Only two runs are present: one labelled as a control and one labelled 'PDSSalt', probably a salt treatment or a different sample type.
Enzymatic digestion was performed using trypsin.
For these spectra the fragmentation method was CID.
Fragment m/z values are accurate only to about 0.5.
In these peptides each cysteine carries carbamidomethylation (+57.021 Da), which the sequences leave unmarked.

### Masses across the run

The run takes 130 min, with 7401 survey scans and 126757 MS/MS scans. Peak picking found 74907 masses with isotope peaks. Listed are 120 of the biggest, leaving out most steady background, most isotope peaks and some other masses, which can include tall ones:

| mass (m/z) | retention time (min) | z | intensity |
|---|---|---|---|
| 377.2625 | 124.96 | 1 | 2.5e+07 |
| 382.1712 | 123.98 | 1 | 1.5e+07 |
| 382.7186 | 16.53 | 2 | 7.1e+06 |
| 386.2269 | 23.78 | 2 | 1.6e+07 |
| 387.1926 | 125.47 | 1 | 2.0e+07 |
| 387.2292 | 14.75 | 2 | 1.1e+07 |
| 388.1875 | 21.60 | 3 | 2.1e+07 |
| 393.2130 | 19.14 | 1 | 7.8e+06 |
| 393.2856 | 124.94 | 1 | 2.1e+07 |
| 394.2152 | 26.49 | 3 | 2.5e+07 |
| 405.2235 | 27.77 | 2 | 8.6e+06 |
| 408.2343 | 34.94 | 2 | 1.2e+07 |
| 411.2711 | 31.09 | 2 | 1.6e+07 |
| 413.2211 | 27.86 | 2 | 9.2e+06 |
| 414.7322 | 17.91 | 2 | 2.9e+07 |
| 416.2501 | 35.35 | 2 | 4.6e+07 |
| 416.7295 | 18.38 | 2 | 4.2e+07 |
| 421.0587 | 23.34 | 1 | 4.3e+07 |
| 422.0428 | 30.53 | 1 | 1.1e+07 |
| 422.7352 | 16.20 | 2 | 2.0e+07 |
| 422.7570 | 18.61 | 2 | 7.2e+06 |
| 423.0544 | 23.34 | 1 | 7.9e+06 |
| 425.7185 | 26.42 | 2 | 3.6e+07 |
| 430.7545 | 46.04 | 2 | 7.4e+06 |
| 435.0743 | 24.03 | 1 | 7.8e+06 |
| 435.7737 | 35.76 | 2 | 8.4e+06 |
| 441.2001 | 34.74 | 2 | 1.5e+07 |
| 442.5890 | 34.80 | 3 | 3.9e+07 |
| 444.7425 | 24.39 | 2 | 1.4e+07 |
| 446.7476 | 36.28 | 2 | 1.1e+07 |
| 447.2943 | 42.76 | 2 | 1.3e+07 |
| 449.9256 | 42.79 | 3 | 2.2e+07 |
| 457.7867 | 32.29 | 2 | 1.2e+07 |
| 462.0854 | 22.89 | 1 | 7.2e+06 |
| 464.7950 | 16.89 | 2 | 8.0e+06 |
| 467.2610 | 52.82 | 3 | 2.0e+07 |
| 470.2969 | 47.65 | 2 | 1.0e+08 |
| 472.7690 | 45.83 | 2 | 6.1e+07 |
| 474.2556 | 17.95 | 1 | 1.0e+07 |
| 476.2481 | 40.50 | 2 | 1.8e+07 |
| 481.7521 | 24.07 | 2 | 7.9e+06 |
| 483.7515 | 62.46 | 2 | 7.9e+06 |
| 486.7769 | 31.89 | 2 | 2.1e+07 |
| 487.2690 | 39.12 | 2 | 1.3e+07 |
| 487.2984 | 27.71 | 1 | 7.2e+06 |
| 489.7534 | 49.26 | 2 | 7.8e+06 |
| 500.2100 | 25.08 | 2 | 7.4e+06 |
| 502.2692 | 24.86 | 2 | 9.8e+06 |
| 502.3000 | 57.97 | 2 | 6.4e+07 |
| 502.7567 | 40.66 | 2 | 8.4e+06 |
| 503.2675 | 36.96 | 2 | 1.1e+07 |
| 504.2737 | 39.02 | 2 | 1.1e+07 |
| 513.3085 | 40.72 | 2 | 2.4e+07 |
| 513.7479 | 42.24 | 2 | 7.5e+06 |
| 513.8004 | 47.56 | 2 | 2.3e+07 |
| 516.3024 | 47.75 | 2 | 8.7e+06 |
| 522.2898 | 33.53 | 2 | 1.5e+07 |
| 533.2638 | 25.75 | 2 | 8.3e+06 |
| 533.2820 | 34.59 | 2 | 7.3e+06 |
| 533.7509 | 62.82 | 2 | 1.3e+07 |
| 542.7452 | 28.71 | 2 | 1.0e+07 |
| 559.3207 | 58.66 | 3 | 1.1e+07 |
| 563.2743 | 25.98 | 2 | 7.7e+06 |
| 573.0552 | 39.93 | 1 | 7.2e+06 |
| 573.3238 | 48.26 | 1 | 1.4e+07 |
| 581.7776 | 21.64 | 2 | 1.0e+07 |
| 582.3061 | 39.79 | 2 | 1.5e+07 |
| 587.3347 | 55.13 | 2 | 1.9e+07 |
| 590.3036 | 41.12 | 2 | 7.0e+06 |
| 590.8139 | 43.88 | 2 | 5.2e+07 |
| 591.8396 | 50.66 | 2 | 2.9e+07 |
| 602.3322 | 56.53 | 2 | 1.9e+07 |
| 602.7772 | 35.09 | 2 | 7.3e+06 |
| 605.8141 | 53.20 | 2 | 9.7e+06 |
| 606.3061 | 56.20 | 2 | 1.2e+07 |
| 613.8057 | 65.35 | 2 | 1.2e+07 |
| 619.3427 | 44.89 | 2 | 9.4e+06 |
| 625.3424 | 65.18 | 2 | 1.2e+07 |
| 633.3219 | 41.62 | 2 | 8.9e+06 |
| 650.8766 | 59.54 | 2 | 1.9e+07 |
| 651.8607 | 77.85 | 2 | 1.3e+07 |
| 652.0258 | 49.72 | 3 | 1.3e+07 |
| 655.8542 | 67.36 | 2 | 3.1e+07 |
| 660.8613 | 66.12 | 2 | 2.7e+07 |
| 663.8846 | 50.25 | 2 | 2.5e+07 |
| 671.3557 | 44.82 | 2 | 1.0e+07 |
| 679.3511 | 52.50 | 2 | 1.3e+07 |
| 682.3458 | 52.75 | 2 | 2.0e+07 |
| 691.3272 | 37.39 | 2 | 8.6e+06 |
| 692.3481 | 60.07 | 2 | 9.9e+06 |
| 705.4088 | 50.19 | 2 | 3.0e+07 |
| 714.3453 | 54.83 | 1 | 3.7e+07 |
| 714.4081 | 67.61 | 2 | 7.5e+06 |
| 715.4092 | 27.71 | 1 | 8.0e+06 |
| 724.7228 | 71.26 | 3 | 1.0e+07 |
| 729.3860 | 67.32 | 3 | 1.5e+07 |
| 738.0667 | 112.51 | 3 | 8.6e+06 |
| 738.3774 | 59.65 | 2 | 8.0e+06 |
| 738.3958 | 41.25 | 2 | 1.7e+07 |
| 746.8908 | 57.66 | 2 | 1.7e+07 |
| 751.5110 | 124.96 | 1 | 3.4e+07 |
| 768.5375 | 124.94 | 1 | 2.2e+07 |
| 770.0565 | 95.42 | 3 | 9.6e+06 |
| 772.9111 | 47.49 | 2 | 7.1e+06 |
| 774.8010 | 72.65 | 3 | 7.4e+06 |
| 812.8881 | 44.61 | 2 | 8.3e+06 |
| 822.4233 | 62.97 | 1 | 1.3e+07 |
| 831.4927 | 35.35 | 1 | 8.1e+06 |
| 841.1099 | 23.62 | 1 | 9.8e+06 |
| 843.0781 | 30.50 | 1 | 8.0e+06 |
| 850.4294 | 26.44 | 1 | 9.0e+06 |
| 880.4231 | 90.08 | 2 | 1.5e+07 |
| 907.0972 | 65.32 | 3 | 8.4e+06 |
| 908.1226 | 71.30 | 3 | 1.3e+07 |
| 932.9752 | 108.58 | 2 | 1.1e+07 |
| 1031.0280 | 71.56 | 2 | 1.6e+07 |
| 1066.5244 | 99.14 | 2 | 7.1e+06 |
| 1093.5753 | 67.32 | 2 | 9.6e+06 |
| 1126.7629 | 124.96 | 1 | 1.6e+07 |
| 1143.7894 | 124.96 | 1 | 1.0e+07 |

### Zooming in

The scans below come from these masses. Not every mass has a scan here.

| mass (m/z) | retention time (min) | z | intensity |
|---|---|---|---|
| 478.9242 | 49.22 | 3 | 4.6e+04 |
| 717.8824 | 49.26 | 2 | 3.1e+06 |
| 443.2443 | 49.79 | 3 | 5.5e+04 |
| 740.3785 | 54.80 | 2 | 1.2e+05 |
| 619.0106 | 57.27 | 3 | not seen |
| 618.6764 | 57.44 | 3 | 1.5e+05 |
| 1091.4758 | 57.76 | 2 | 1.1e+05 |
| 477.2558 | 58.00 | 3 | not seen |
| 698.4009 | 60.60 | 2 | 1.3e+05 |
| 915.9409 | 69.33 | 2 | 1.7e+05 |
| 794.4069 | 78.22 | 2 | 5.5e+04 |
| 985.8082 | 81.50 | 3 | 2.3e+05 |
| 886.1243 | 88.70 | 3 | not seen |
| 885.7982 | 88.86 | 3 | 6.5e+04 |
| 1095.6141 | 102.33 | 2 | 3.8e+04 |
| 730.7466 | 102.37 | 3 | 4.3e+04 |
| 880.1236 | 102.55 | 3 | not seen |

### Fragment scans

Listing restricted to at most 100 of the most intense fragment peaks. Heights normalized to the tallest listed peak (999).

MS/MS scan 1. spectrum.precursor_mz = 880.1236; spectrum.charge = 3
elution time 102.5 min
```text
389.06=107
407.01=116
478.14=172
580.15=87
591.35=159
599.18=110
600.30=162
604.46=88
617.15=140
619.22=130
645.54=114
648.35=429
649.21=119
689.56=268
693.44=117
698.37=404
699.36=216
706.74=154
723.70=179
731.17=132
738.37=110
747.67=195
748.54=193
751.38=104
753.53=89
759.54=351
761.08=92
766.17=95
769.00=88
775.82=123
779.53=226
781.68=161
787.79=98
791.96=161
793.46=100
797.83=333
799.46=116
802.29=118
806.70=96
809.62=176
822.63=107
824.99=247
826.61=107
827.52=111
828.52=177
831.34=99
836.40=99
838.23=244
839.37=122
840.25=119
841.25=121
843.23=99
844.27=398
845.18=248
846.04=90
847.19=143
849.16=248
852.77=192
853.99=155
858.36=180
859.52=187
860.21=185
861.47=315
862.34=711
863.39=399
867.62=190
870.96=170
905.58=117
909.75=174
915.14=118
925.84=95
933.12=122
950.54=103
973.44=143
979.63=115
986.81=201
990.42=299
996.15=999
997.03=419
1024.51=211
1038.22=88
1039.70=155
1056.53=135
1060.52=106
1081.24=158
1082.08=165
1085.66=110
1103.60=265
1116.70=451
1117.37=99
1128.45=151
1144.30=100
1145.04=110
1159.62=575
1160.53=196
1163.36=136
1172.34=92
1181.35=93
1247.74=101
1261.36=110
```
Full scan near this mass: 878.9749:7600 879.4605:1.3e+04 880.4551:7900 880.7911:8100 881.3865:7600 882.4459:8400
Fragment assignments: [(591.35, "y5"), (648.35, "y6"), (990.42, "y9"), (1103.60, "y10"), (1060.52, "b10"), (1159.62, "b11"), (689.56, "b13 2+"), (824.99, "b16 2+"), (996.15, "b19 2+"), (1024.51, "b20 2+"), (1081.24, "b21 2+"), (1116.70, "b22 2+"), (1181.35, "b23 2+"), (973.44, "y9-NH3"), (759.54, "b15-H2O 2+"), (649.21, "y6 isotope"), (1160.53, "b11 isotope")]
Assignment: [Gln->pyro-Glu]-QLVSQGHVLDVFASALDQVGLAEMK - 0.99

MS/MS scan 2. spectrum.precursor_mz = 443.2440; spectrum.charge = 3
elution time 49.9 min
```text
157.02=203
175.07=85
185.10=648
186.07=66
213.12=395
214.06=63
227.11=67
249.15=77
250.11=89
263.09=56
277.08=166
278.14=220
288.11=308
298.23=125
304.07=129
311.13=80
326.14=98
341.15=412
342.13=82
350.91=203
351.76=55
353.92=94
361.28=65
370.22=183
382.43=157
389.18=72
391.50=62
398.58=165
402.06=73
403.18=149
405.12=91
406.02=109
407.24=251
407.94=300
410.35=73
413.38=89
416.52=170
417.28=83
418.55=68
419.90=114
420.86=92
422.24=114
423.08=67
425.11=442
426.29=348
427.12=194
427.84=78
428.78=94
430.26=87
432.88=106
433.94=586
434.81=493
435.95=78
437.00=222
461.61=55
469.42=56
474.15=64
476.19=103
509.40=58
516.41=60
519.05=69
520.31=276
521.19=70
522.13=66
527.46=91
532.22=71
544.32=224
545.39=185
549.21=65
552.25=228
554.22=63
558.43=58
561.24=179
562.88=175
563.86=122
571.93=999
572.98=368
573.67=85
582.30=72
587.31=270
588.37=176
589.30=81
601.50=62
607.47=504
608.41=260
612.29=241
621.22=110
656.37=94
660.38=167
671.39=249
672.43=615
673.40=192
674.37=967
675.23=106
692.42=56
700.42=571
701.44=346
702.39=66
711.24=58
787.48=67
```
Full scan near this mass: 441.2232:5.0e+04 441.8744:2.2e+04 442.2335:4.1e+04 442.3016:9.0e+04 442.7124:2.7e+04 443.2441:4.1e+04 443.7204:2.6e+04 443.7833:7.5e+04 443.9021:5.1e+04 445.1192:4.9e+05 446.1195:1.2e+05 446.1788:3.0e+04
Fragment assignments: [(175.07, "y1"), (288.11, "y2"), (474.15, "y4"), (621.22, "y5"), (692.42, "y6"), (571.93, "y10 2+"), (607.47, "y11 2+"), (185.10, "b2"), (353.92, "b7 2+"), (520.31, "b10 2+"), (403.18, "y3 or y7 2+")]
Assignment: LAEAHLAFADLR selected as M+1 - 0.99

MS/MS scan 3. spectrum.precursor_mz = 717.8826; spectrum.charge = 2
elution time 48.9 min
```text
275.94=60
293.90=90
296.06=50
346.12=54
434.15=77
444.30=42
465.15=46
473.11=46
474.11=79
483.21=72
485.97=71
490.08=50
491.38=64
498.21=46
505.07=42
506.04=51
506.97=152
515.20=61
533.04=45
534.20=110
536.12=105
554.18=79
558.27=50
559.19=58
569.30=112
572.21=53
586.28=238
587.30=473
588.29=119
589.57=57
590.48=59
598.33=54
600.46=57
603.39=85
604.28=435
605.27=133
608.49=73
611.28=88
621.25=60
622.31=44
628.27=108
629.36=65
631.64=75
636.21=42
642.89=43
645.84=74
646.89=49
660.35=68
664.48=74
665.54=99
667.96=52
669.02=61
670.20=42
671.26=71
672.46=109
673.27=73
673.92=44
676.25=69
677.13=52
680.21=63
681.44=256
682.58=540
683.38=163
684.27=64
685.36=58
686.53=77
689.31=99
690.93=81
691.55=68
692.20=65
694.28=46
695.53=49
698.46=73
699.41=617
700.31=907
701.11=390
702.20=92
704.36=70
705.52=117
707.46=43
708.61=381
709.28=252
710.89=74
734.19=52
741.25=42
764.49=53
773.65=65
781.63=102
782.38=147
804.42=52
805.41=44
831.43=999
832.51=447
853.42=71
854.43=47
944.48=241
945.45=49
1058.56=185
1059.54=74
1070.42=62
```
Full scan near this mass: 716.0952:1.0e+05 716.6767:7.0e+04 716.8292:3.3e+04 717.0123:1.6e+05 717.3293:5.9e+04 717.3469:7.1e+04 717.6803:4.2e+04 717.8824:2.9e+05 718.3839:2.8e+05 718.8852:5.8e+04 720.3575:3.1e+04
Fragment assignments: [(346.12, "y4"), (534.20, "y6"), (621.25, "y7"), (831.43, "y9"), (944.48, "y10"), (1058.56, "y11"), (603.39, "y12 2+"), (682.58, "y14 2+"), (604.28, "b6"), (474.11, "b5-NH3"), (586.28, "b6-H2O"), (587.30, "b6-NH3"), (699.41, "b7-H2O"), (700.31, "b7-NH3 or y8-H2O"), (708.61, "parent-H2O 2+"), (588.29, "b6-NH3 isotope"), (605.27, "b6 isotope"), (832.51, "y9 isotope"), (945.45, "y10 isotope"), (1059.54, "y11 isotope")]
Assignment: AASFNIIPSSTGAAK - 0.95

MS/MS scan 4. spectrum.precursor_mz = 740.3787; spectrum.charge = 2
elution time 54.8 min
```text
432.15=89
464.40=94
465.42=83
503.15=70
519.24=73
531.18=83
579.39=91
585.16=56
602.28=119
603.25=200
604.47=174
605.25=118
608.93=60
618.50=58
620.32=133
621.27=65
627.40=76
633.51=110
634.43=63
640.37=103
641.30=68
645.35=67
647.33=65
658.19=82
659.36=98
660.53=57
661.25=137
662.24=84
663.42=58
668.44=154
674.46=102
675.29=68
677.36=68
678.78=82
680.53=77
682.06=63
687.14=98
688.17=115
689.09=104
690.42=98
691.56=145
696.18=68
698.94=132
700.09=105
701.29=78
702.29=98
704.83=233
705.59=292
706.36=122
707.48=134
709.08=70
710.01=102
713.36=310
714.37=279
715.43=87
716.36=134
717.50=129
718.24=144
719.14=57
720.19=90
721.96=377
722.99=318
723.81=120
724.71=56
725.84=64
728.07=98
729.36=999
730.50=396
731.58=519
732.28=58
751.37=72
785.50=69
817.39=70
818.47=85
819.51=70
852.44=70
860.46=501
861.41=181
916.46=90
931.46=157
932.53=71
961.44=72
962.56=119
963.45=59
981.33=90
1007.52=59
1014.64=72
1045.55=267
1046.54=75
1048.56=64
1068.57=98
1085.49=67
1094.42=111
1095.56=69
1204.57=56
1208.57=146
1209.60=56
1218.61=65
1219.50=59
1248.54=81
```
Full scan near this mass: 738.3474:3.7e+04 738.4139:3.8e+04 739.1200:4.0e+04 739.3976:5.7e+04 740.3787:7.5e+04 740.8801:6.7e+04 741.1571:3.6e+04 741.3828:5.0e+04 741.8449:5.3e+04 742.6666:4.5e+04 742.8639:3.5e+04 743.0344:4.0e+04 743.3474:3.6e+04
Fragment assignments: [(432.15, "y4"), (519.24, "y5"), (729.36, "y7"), (860.46, "y8"), (931.46, "y9"), (1045.55, "y10"), (1208.57, "y11"), (704.83, "y13 2+"), (620.32, "b6"), (751.37, "b7"), (961.44, "b9"), (1048.56, "b10"), (1204.57, "b12"), (531.18, "b5-H2O"), (602.28, "b6-H2O"), (603.25, "b6-NH3"), (731.58, "parent-H2O 2+"), (621.27, "b6 isotope"), (730.50, "y7 isotope"), (861.41, "y8 isotope"), (932.53, "y9 isotope"), (1046.54, "y10 isotope"), (1209.60, "y11 isotope")]
Assignment: ASIYNAMPLSGVEK - 0.99

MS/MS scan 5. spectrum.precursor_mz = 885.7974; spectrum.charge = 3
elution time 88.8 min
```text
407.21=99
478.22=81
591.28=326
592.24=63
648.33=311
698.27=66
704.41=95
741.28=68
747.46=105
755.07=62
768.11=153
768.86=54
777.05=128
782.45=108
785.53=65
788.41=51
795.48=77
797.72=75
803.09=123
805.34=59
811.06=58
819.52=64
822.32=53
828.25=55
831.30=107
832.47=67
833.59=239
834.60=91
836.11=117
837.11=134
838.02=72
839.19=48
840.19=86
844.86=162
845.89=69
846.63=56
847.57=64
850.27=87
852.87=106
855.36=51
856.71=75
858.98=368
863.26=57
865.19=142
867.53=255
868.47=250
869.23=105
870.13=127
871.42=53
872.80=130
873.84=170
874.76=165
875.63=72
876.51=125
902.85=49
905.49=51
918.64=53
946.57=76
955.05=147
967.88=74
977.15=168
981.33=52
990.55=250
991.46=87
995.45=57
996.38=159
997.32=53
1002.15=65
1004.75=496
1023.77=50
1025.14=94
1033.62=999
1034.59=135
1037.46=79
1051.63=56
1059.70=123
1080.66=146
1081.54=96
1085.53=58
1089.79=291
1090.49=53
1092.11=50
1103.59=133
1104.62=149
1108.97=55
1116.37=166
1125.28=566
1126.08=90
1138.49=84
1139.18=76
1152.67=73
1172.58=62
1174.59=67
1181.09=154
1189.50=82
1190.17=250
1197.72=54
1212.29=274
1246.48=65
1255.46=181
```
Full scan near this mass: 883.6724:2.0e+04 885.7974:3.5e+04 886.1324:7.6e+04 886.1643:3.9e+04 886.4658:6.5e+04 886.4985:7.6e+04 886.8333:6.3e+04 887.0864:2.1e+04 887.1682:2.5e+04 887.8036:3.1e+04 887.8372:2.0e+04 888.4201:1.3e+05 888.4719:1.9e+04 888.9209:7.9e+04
Compared with scan 1, this peptide measures about 17.02 Da heavier. The peaks in common include scan 1's y5, y6, y9 and y10. Shifted by that mass, divided by the ion's charge: that scan's b16 2+ to 833.59, b19 2+ to 1004.75, b21 2+ to 1089.79, b22 2+ to 1125.28, b23 2+ to 1189.50.
Fragment assignments: [(407.21, "y3"), (478.22, "y4"), (591.28, "y5"), (648.33, "y6"), (747.46, "y7"), (990.55, "y9"), (1103.59, "y10"), (1174.59, "y11"), (847.57, "y16 2+"), (777.05, "b15 2+"), (833.59, "b16 2+"), (955.05, "b18 2+"), (1004.75, "b19 2+"), (1089.79, "b21 2+"), (1125.28, "b22 2+"), (1189.50, "b23 2+"), (1085.53, "y10-H2O"), (768.11, "b15-H2O 2+"), (1255.46, "b24 2+ or y24-H2O 2+"), (592.24, "y5 isotope"), (991.46, "y9 isotope")]
Assignment: QLVSQGHVLDVFASALDQVGLAEMK - 0.99

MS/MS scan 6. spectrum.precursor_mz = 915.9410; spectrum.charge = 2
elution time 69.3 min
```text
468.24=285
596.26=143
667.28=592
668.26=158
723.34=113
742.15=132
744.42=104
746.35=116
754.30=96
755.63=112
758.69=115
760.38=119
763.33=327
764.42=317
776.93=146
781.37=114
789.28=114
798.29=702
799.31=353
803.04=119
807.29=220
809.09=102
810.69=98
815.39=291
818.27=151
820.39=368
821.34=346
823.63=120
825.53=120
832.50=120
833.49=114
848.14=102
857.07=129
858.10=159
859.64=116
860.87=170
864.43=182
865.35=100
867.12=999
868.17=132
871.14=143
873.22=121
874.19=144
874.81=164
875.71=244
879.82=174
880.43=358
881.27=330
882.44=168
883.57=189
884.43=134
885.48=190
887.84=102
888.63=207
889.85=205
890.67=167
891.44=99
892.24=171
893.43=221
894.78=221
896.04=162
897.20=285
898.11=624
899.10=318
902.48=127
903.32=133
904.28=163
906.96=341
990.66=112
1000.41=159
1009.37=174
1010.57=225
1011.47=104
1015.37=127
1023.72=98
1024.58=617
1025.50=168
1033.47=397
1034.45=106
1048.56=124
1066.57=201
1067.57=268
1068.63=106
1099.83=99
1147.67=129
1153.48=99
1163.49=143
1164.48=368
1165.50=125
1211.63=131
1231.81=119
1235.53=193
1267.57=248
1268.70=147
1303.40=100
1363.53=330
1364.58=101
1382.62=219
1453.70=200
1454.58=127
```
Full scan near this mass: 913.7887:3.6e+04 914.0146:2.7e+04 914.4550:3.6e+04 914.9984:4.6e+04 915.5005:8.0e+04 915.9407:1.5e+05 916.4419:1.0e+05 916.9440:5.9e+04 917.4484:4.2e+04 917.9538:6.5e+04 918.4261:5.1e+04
Fragment assignments: [(468.24, "y4"), (596.26, "y5"), (667.28, "y6"), (798.29, "y7"), (1024.58, "y9"), (1153.48, "y10"), (1267.57, "y12"), (1382.62, "y13"), (1453.70, "y14"), (776.93, "y15 2+"), (807.29, "b8"), (1033.47, "b10"), (1164.48, "b11"), (1235.53, "b12"), (1363.53, "b13"), (893.43, "y8-H2O"), (789.28, "b8-H2O"), (906.96, "parent-H2O 2+"), (668.26, "y6 isotope"), (799.31, "y7 isotope"), (1025.50, "y9 isotope"), (1034.45, "b10 isotope"), (1165.50, "b11 isotope"), (1268.70, "y12 isotope"), (1454.58, "y14 isotope")]
Assignment: MFVADGGELLMAQSYAK - 0.99

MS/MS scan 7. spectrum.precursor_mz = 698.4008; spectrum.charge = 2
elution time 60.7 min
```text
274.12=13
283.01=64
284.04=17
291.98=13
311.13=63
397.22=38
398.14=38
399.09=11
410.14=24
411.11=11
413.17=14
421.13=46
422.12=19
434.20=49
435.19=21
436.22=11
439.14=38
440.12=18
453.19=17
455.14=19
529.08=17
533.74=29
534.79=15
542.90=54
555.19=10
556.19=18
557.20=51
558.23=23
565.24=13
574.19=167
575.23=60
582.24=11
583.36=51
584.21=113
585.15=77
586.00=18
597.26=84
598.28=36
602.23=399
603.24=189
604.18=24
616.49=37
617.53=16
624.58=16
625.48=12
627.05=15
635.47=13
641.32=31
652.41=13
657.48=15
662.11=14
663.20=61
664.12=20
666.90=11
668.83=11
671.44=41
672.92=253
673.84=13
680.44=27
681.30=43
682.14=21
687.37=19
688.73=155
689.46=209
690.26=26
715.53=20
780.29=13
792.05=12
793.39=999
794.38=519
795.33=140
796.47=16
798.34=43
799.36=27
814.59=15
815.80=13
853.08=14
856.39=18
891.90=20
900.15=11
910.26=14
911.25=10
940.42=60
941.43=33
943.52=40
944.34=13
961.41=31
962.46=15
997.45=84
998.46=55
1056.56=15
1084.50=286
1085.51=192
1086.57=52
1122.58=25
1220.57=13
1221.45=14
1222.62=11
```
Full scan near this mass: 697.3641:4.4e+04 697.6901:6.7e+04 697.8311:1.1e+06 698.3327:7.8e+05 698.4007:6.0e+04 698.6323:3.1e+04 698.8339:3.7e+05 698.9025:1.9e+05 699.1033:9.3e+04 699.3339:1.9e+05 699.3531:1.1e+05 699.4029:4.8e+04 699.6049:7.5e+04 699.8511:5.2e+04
Fragment assignments: [(616.49, "y5"), (715.53, "y6"), (943.52, "y8"), (681.30, "b6"), (1122.58, "b10"), (689.46, "parent-H2O 2+"), (617.53, "y5 isotope"), (682.14, "b6 isotope"), (944.34, "y8 isotope")]
Assignment: NPQLEVVTQLVR - 0.90

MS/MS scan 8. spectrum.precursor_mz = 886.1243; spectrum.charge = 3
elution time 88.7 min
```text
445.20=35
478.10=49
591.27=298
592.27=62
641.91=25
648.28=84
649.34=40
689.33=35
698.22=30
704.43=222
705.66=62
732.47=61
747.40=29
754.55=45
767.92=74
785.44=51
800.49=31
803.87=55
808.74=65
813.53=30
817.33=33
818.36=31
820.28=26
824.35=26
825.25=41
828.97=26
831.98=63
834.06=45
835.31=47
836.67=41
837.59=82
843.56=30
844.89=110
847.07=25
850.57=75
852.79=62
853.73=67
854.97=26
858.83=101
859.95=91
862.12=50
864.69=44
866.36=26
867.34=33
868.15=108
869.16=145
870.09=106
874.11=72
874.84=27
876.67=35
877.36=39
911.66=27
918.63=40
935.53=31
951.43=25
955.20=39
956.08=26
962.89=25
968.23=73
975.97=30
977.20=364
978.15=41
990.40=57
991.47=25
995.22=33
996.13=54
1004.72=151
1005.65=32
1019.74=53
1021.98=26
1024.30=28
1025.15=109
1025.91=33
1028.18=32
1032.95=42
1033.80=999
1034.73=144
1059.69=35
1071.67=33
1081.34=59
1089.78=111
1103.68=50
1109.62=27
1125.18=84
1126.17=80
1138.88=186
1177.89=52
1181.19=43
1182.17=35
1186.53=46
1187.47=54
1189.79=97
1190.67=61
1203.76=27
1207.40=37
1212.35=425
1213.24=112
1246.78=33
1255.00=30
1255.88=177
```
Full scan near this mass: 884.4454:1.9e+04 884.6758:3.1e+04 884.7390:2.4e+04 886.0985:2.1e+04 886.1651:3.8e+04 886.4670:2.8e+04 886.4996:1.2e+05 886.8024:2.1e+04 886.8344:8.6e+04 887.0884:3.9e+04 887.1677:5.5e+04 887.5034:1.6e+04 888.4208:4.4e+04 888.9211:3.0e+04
Compared with scan 5, the neutral mass is about 0.98 Da heavier. Shared peaks include that scan's y5, y6, y7, y9 and y10.
Fragment assignments: [(591.27, "y5"), (648.28, "y6"), (747.40, "y7"), (990.40, "y9"), (1103.68, "y10"), (1033.80, "b20 2+"), (1255.88, "b24 2+"), (592.27, "y5 isotope"), (649.34, "y6 isotope"), (991.47, "y9 isotope")]
Assignment: Q[Deamidated]LVSQGHVLDVFASALDQVGLAEMK - 0.70; alternatively QLVSQ[Deamidated]GHVLDVFASALDQVGLAEMK - 0.20
The fragments leave the site open.

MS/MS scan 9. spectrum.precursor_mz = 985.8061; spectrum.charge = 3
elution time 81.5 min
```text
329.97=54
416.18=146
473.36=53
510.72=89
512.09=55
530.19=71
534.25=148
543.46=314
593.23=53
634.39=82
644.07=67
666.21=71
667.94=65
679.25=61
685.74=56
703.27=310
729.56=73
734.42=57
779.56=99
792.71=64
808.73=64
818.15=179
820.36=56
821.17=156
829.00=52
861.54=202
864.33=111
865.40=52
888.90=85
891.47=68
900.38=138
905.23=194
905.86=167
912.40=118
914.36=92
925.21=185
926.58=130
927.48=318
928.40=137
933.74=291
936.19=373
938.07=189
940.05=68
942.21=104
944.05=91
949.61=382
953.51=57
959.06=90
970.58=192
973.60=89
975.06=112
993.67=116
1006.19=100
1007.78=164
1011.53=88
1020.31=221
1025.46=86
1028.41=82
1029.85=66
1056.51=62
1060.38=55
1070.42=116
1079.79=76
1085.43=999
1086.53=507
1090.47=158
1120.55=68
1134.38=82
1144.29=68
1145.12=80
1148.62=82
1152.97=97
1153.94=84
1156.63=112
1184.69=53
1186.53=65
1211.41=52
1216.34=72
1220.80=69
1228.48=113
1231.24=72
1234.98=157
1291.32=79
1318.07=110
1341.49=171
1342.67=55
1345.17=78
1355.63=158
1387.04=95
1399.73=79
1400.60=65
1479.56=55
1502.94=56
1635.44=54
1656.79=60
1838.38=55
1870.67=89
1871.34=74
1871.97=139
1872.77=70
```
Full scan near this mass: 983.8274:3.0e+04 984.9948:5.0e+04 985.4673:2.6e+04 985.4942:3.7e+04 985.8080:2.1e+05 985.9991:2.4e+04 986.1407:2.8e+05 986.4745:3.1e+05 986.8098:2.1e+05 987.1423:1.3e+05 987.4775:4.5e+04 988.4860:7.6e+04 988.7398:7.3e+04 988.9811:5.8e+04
Fragment assignments: [(703.27, "y7"), (818.15, "y8"), (1085.43, "y11"), (543.46, "y11 2+"), (864.33, "y17 2+"), (900.38, "y18 2+"), (1007.78, "y20 2+"), (1152.97, "y23 2+"), (942.21, "b8"), (1070.42, "b9"), (1228.48, "b11"), (1341.49, "b12"), (1656.79, "b15"), (829.00, "b15 2+"), (1870.67, "b17"), (936.19, "b17 2+"), (1355.63, "y26-H2O 2+"), (1060.38, "b20-H2O 2+"), (914.36, "y9-NH3 or a8"), (1086.53, "y11 isotope"), (1342.67, "b12 isotope")]
Assignment: NLFYLGAYQSAINNSDVPGLDADAAAER - 0.99

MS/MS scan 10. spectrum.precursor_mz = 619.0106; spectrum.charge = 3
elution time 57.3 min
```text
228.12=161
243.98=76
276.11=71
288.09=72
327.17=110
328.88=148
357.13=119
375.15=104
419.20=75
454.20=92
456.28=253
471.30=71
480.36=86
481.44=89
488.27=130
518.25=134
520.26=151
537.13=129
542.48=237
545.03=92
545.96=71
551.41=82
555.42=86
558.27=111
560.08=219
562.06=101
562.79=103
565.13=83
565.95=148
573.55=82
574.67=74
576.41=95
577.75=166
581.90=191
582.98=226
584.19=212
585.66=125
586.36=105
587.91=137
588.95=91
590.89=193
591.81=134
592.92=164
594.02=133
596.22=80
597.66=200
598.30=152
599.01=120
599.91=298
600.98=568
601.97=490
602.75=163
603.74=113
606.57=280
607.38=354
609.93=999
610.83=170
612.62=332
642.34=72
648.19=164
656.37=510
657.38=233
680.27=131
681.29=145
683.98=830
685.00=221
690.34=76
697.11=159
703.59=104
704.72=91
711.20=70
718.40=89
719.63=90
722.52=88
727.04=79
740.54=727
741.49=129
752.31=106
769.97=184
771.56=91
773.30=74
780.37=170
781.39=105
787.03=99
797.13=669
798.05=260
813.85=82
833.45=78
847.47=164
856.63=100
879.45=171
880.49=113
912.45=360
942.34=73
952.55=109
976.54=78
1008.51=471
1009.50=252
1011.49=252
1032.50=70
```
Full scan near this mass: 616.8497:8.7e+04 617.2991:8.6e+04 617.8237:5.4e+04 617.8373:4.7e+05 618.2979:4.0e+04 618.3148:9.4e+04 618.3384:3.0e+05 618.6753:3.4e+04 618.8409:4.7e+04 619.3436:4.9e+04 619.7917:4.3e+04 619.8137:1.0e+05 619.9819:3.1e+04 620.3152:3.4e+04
Fragment assignments: [(656.37, "y6"), (847.47, "y15 2+"), (599.91, "b10 2+"), (375.15, "y3 or b3"), (488.27, "y4 or b4"), (683.98, "y12 2+ or b12 2+"), (740.54, "y13 2+ or b13 2+"), (797.13, "y14 2+ or b14 2+"), (612.62, "parent-H2O 3+"), (657.38, "y6 isotope")]
Assignment: CTILPQEDKIPAIISR selected as M+1 - 0.99

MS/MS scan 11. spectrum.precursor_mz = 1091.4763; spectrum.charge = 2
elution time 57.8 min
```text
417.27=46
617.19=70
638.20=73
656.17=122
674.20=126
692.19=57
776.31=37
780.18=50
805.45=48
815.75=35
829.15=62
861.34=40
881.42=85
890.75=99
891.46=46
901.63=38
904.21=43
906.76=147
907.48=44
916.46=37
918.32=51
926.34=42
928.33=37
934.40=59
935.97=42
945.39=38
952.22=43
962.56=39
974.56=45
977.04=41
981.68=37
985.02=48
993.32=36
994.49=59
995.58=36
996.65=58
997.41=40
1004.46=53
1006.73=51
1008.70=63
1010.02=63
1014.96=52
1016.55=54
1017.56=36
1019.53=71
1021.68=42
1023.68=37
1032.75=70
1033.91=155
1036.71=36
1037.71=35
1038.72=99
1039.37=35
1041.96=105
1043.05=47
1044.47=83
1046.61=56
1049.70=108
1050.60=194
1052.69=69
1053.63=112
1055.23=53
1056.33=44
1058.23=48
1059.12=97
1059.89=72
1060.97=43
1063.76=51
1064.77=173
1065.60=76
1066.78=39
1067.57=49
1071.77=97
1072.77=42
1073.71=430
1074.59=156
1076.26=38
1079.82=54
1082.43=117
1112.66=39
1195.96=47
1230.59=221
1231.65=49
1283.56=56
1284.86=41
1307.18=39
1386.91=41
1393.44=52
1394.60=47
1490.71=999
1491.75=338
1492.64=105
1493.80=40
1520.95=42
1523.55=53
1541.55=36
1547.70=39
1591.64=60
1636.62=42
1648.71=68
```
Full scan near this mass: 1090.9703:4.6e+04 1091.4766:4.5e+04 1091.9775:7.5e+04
Fragment assignments: [(417.27, "y3"), (617.19, "y5"), (881.42, "y7"), (1044.47, "y8"), (1230.59, "y10"), (1490.71, "y12"), (1591.64, "y13"), (1648.71, "y14"), (692.19, "b7"), (1636.62, "b15"), (674.20, "b7-H2O"), (934.40, "b9-H2O"), (1283.56, "b12-H2O"), (1547.70, "b14-H2O"), (1082.43, "parent-H2O 2+"), (1231.65, "y10 isotope"), (1491.75, "y12 isotope")]
Assignment: STDETGTPYGEYTYAELER - 0.99

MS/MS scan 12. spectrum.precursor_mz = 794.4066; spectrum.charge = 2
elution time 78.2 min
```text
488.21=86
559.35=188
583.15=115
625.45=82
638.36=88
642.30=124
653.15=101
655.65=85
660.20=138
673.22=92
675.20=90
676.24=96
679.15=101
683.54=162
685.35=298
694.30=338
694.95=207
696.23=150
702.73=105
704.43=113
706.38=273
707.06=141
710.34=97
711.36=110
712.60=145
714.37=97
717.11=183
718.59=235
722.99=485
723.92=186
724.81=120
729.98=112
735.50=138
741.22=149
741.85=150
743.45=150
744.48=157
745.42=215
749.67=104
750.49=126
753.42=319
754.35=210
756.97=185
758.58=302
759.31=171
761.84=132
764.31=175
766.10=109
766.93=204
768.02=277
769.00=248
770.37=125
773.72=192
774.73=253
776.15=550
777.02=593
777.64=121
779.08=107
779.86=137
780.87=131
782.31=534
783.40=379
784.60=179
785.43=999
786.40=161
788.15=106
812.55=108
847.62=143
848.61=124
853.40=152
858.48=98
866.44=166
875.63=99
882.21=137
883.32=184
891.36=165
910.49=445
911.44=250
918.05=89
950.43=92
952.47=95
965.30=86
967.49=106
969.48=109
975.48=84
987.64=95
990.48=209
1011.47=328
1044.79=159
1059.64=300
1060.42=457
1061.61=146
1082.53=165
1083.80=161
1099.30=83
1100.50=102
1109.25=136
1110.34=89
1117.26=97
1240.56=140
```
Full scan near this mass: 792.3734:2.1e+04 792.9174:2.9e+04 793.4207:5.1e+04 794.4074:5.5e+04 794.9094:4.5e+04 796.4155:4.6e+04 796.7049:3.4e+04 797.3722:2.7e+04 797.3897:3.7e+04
Fragment assignments: [(706.38, "y6"), (853.40, "y7"), (910.49, "y8"), (1011.47, "y9"), (1082.53, "y10"), (1240.56, "y12"), (694.30, "y13 2+"), (735.50, "b8"), (488.21, "b5-H2O"), (559.35, "b6-H2O"), (785.43, "parent-H2O 2+"), (911.44, "y8 isotope")]
Assignment: SIFGTATGFTDMLVK - 0.99

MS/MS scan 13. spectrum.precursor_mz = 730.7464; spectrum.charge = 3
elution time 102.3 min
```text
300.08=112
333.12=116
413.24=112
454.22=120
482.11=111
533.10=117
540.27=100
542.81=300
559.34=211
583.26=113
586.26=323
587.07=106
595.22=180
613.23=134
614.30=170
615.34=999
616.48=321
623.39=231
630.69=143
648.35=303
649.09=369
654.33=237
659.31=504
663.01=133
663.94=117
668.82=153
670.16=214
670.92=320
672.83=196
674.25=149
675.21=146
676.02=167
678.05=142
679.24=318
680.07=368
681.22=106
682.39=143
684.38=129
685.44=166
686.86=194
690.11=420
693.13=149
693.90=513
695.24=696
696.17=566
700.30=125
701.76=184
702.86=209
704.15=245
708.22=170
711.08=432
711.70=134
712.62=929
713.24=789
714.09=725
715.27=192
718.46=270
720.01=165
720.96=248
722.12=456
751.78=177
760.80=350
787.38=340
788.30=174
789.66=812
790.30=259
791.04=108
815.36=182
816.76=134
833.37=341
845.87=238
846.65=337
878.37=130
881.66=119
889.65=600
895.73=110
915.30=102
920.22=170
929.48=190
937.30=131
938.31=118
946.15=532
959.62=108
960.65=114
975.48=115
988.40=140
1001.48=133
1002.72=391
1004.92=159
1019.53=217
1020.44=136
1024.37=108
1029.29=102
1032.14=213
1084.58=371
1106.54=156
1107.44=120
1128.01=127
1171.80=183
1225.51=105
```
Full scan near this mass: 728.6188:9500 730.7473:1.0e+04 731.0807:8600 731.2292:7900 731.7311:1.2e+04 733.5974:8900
Fragment assignments: [(333.12, "y3"), (559.34, "y5"), (674.25, "y6"), (787.38, "y7"), (1084.58, "y10"), (542.81, "y10 2+"), (586.26, "y11 2+"), (679.24, "y13 2+"), (760.80, "y14 2+"), (789.66, "y15 2+"), (845.87, "y16 2+"), (889.65, "y17 2+"), (946.15, "y18 2+"), (1002.72, "y19 2+"), (300.08, "b3"), (413.24, "b4"), (613.23, "b6"), (833.37, "b8"), (1019.53, "b10"), (1106.54, "b11"), (929.48, "b18 2+"), (815.36, "b8-H2O"), (788.30, "y7 isotope"), (1020.44, "b10 isotope"), (1107.44, "b11 isotope")]
Assignment: DALLSLGYSVSPTVLDLLVSK - 0.99

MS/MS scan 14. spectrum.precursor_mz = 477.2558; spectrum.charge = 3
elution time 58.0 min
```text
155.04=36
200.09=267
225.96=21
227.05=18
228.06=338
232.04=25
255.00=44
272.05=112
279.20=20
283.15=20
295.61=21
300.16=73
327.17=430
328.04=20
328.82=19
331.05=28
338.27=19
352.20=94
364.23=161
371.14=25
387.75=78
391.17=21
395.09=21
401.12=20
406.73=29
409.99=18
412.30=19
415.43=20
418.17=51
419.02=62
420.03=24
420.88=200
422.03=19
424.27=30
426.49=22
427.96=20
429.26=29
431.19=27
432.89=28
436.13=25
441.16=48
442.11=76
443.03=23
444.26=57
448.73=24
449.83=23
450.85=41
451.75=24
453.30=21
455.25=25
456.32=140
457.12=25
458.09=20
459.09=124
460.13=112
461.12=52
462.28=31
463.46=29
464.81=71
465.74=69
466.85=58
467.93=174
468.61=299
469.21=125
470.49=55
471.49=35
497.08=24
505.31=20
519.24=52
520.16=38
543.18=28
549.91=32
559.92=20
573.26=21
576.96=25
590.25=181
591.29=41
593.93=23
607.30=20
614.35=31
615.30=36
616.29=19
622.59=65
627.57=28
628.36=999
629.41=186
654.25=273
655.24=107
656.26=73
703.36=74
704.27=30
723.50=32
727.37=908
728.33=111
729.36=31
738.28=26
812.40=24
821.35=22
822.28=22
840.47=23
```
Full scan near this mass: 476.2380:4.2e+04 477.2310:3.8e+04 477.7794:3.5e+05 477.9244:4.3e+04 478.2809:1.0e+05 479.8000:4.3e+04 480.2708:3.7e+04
Fragment assignments: [(391.17, "y3"), (519.24, "y4"), (590.25, "y5"), (703.36, "y6"), (352.20, "y6 2+"), (543.18, "b6"), (727.37, "b8"), (364.23, "b8 2+"), (840.47, "b9"), (420.88, "b9 2+"), (456.32, "b10 2+"), (591.29, "y5 isotope"), (704.27, "y6 isotope"), (728.33, "b8 isotope")]
Assignment: TAAEGLLAIAQDEK - 0.99

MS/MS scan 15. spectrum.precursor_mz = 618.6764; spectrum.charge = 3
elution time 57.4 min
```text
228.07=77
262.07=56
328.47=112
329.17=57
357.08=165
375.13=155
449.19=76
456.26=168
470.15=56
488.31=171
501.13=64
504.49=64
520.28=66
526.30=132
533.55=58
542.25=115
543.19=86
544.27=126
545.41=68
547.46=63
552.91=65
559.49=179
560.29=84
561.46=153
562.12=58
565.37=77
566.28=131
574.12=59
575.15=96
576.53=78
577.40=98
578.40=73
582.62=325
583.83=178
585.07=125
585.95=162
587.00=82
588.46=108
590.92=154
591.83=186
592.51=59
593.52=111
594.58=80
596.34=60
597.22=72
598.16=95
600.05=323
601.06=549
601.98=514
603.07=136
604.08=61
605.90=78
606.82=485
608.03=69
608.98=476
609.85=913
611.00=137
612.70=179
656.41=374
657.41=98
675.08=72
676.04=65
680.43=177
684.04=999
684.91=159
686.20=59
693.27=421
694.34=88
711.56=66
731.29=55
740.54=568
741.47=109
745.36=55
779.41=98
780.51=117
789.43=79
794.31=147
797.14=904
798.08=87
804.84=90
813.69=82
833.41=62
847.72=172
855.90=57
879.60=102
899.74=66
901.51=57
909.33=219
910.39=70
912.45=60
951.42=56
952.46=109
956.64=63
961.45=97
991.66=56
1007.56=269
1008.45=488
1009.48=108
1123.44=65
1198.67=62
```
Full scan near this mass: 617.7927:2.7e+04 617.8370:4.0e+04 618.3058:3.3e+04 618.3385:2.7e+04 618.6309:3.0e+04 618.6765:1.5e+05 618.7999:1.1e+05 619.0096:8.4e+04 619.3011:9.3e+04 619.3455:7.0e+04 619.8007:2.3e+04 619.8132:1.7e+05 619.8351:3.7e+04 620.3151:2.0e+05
Fragment assignments: [(559.49, "y5"), (656.41, "y6"), (847.72, "y15 2+"), (1198.67, "b10"), (600.05, "b10 2+"), (590.92, "b10-H2O 2+"), (375.13, "b3 or y3"), (488.31, "y4 or b4"), (684.04, "y12 2+ or b12 2+"), (740.54, "y13 2+ or b13 2+"), (797.14, "y14 2+ or b14 2+"), (612.70, "parent-H2O 3+"), (657.41, "y6 isotope")]
Assignment: CTILPQEDKIPAIISR - 0.99

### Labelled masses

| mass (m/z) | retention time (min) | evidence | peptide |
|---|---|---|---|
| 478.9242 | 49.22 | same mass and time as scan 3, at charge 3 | AASFNIIPSSTGAAK |
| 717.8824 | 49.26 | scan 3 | AASFNIIPSSTGAAK |
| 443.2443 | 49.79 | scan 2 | LAEAHLAFADLR selected as M+1 |
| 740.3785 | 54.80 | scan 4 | ASIYNAMPLSGVEK |
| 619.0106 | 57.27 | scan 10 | CTILPQEDKIPAIISR selected as M+1 |
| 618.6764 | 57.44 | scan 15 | CTILPQEDKIPAIISR |
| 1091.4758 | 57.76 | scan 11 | STDETGTPYGEYTYAELER |
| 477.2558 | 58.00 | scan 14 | TAAEGLLAIAQDEK |
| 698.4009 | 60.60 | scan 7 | NPQLEVVTQLVR |
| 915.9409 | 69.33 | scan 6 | MFVADGGELLMAQSYAK |
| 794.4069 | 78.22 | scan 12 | SIFGTATGFTDMLVK |
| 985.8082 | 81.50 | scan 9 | NLFYLGAYQSAINNSDVPGLDADAAAER |
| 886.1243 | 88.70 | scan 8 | Q[Deamidated]LVSQGHVLDVFASALDQVGLAEMK (site uncertain) |
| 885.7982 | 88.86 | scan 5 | QLVSQGHVLDVFASALDQVGLAEMK |
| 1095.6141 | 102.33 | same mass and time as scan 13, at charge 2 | DALLSLGYSVSPTVLDLLVSK |
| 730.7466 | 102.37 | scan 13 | DALLSLGYSVSPTVLDLLVSK |
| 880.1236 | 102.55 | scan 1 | [Gln->pyro-Glu]-QLVSQGHVLDVFASALDQVGLAEMK |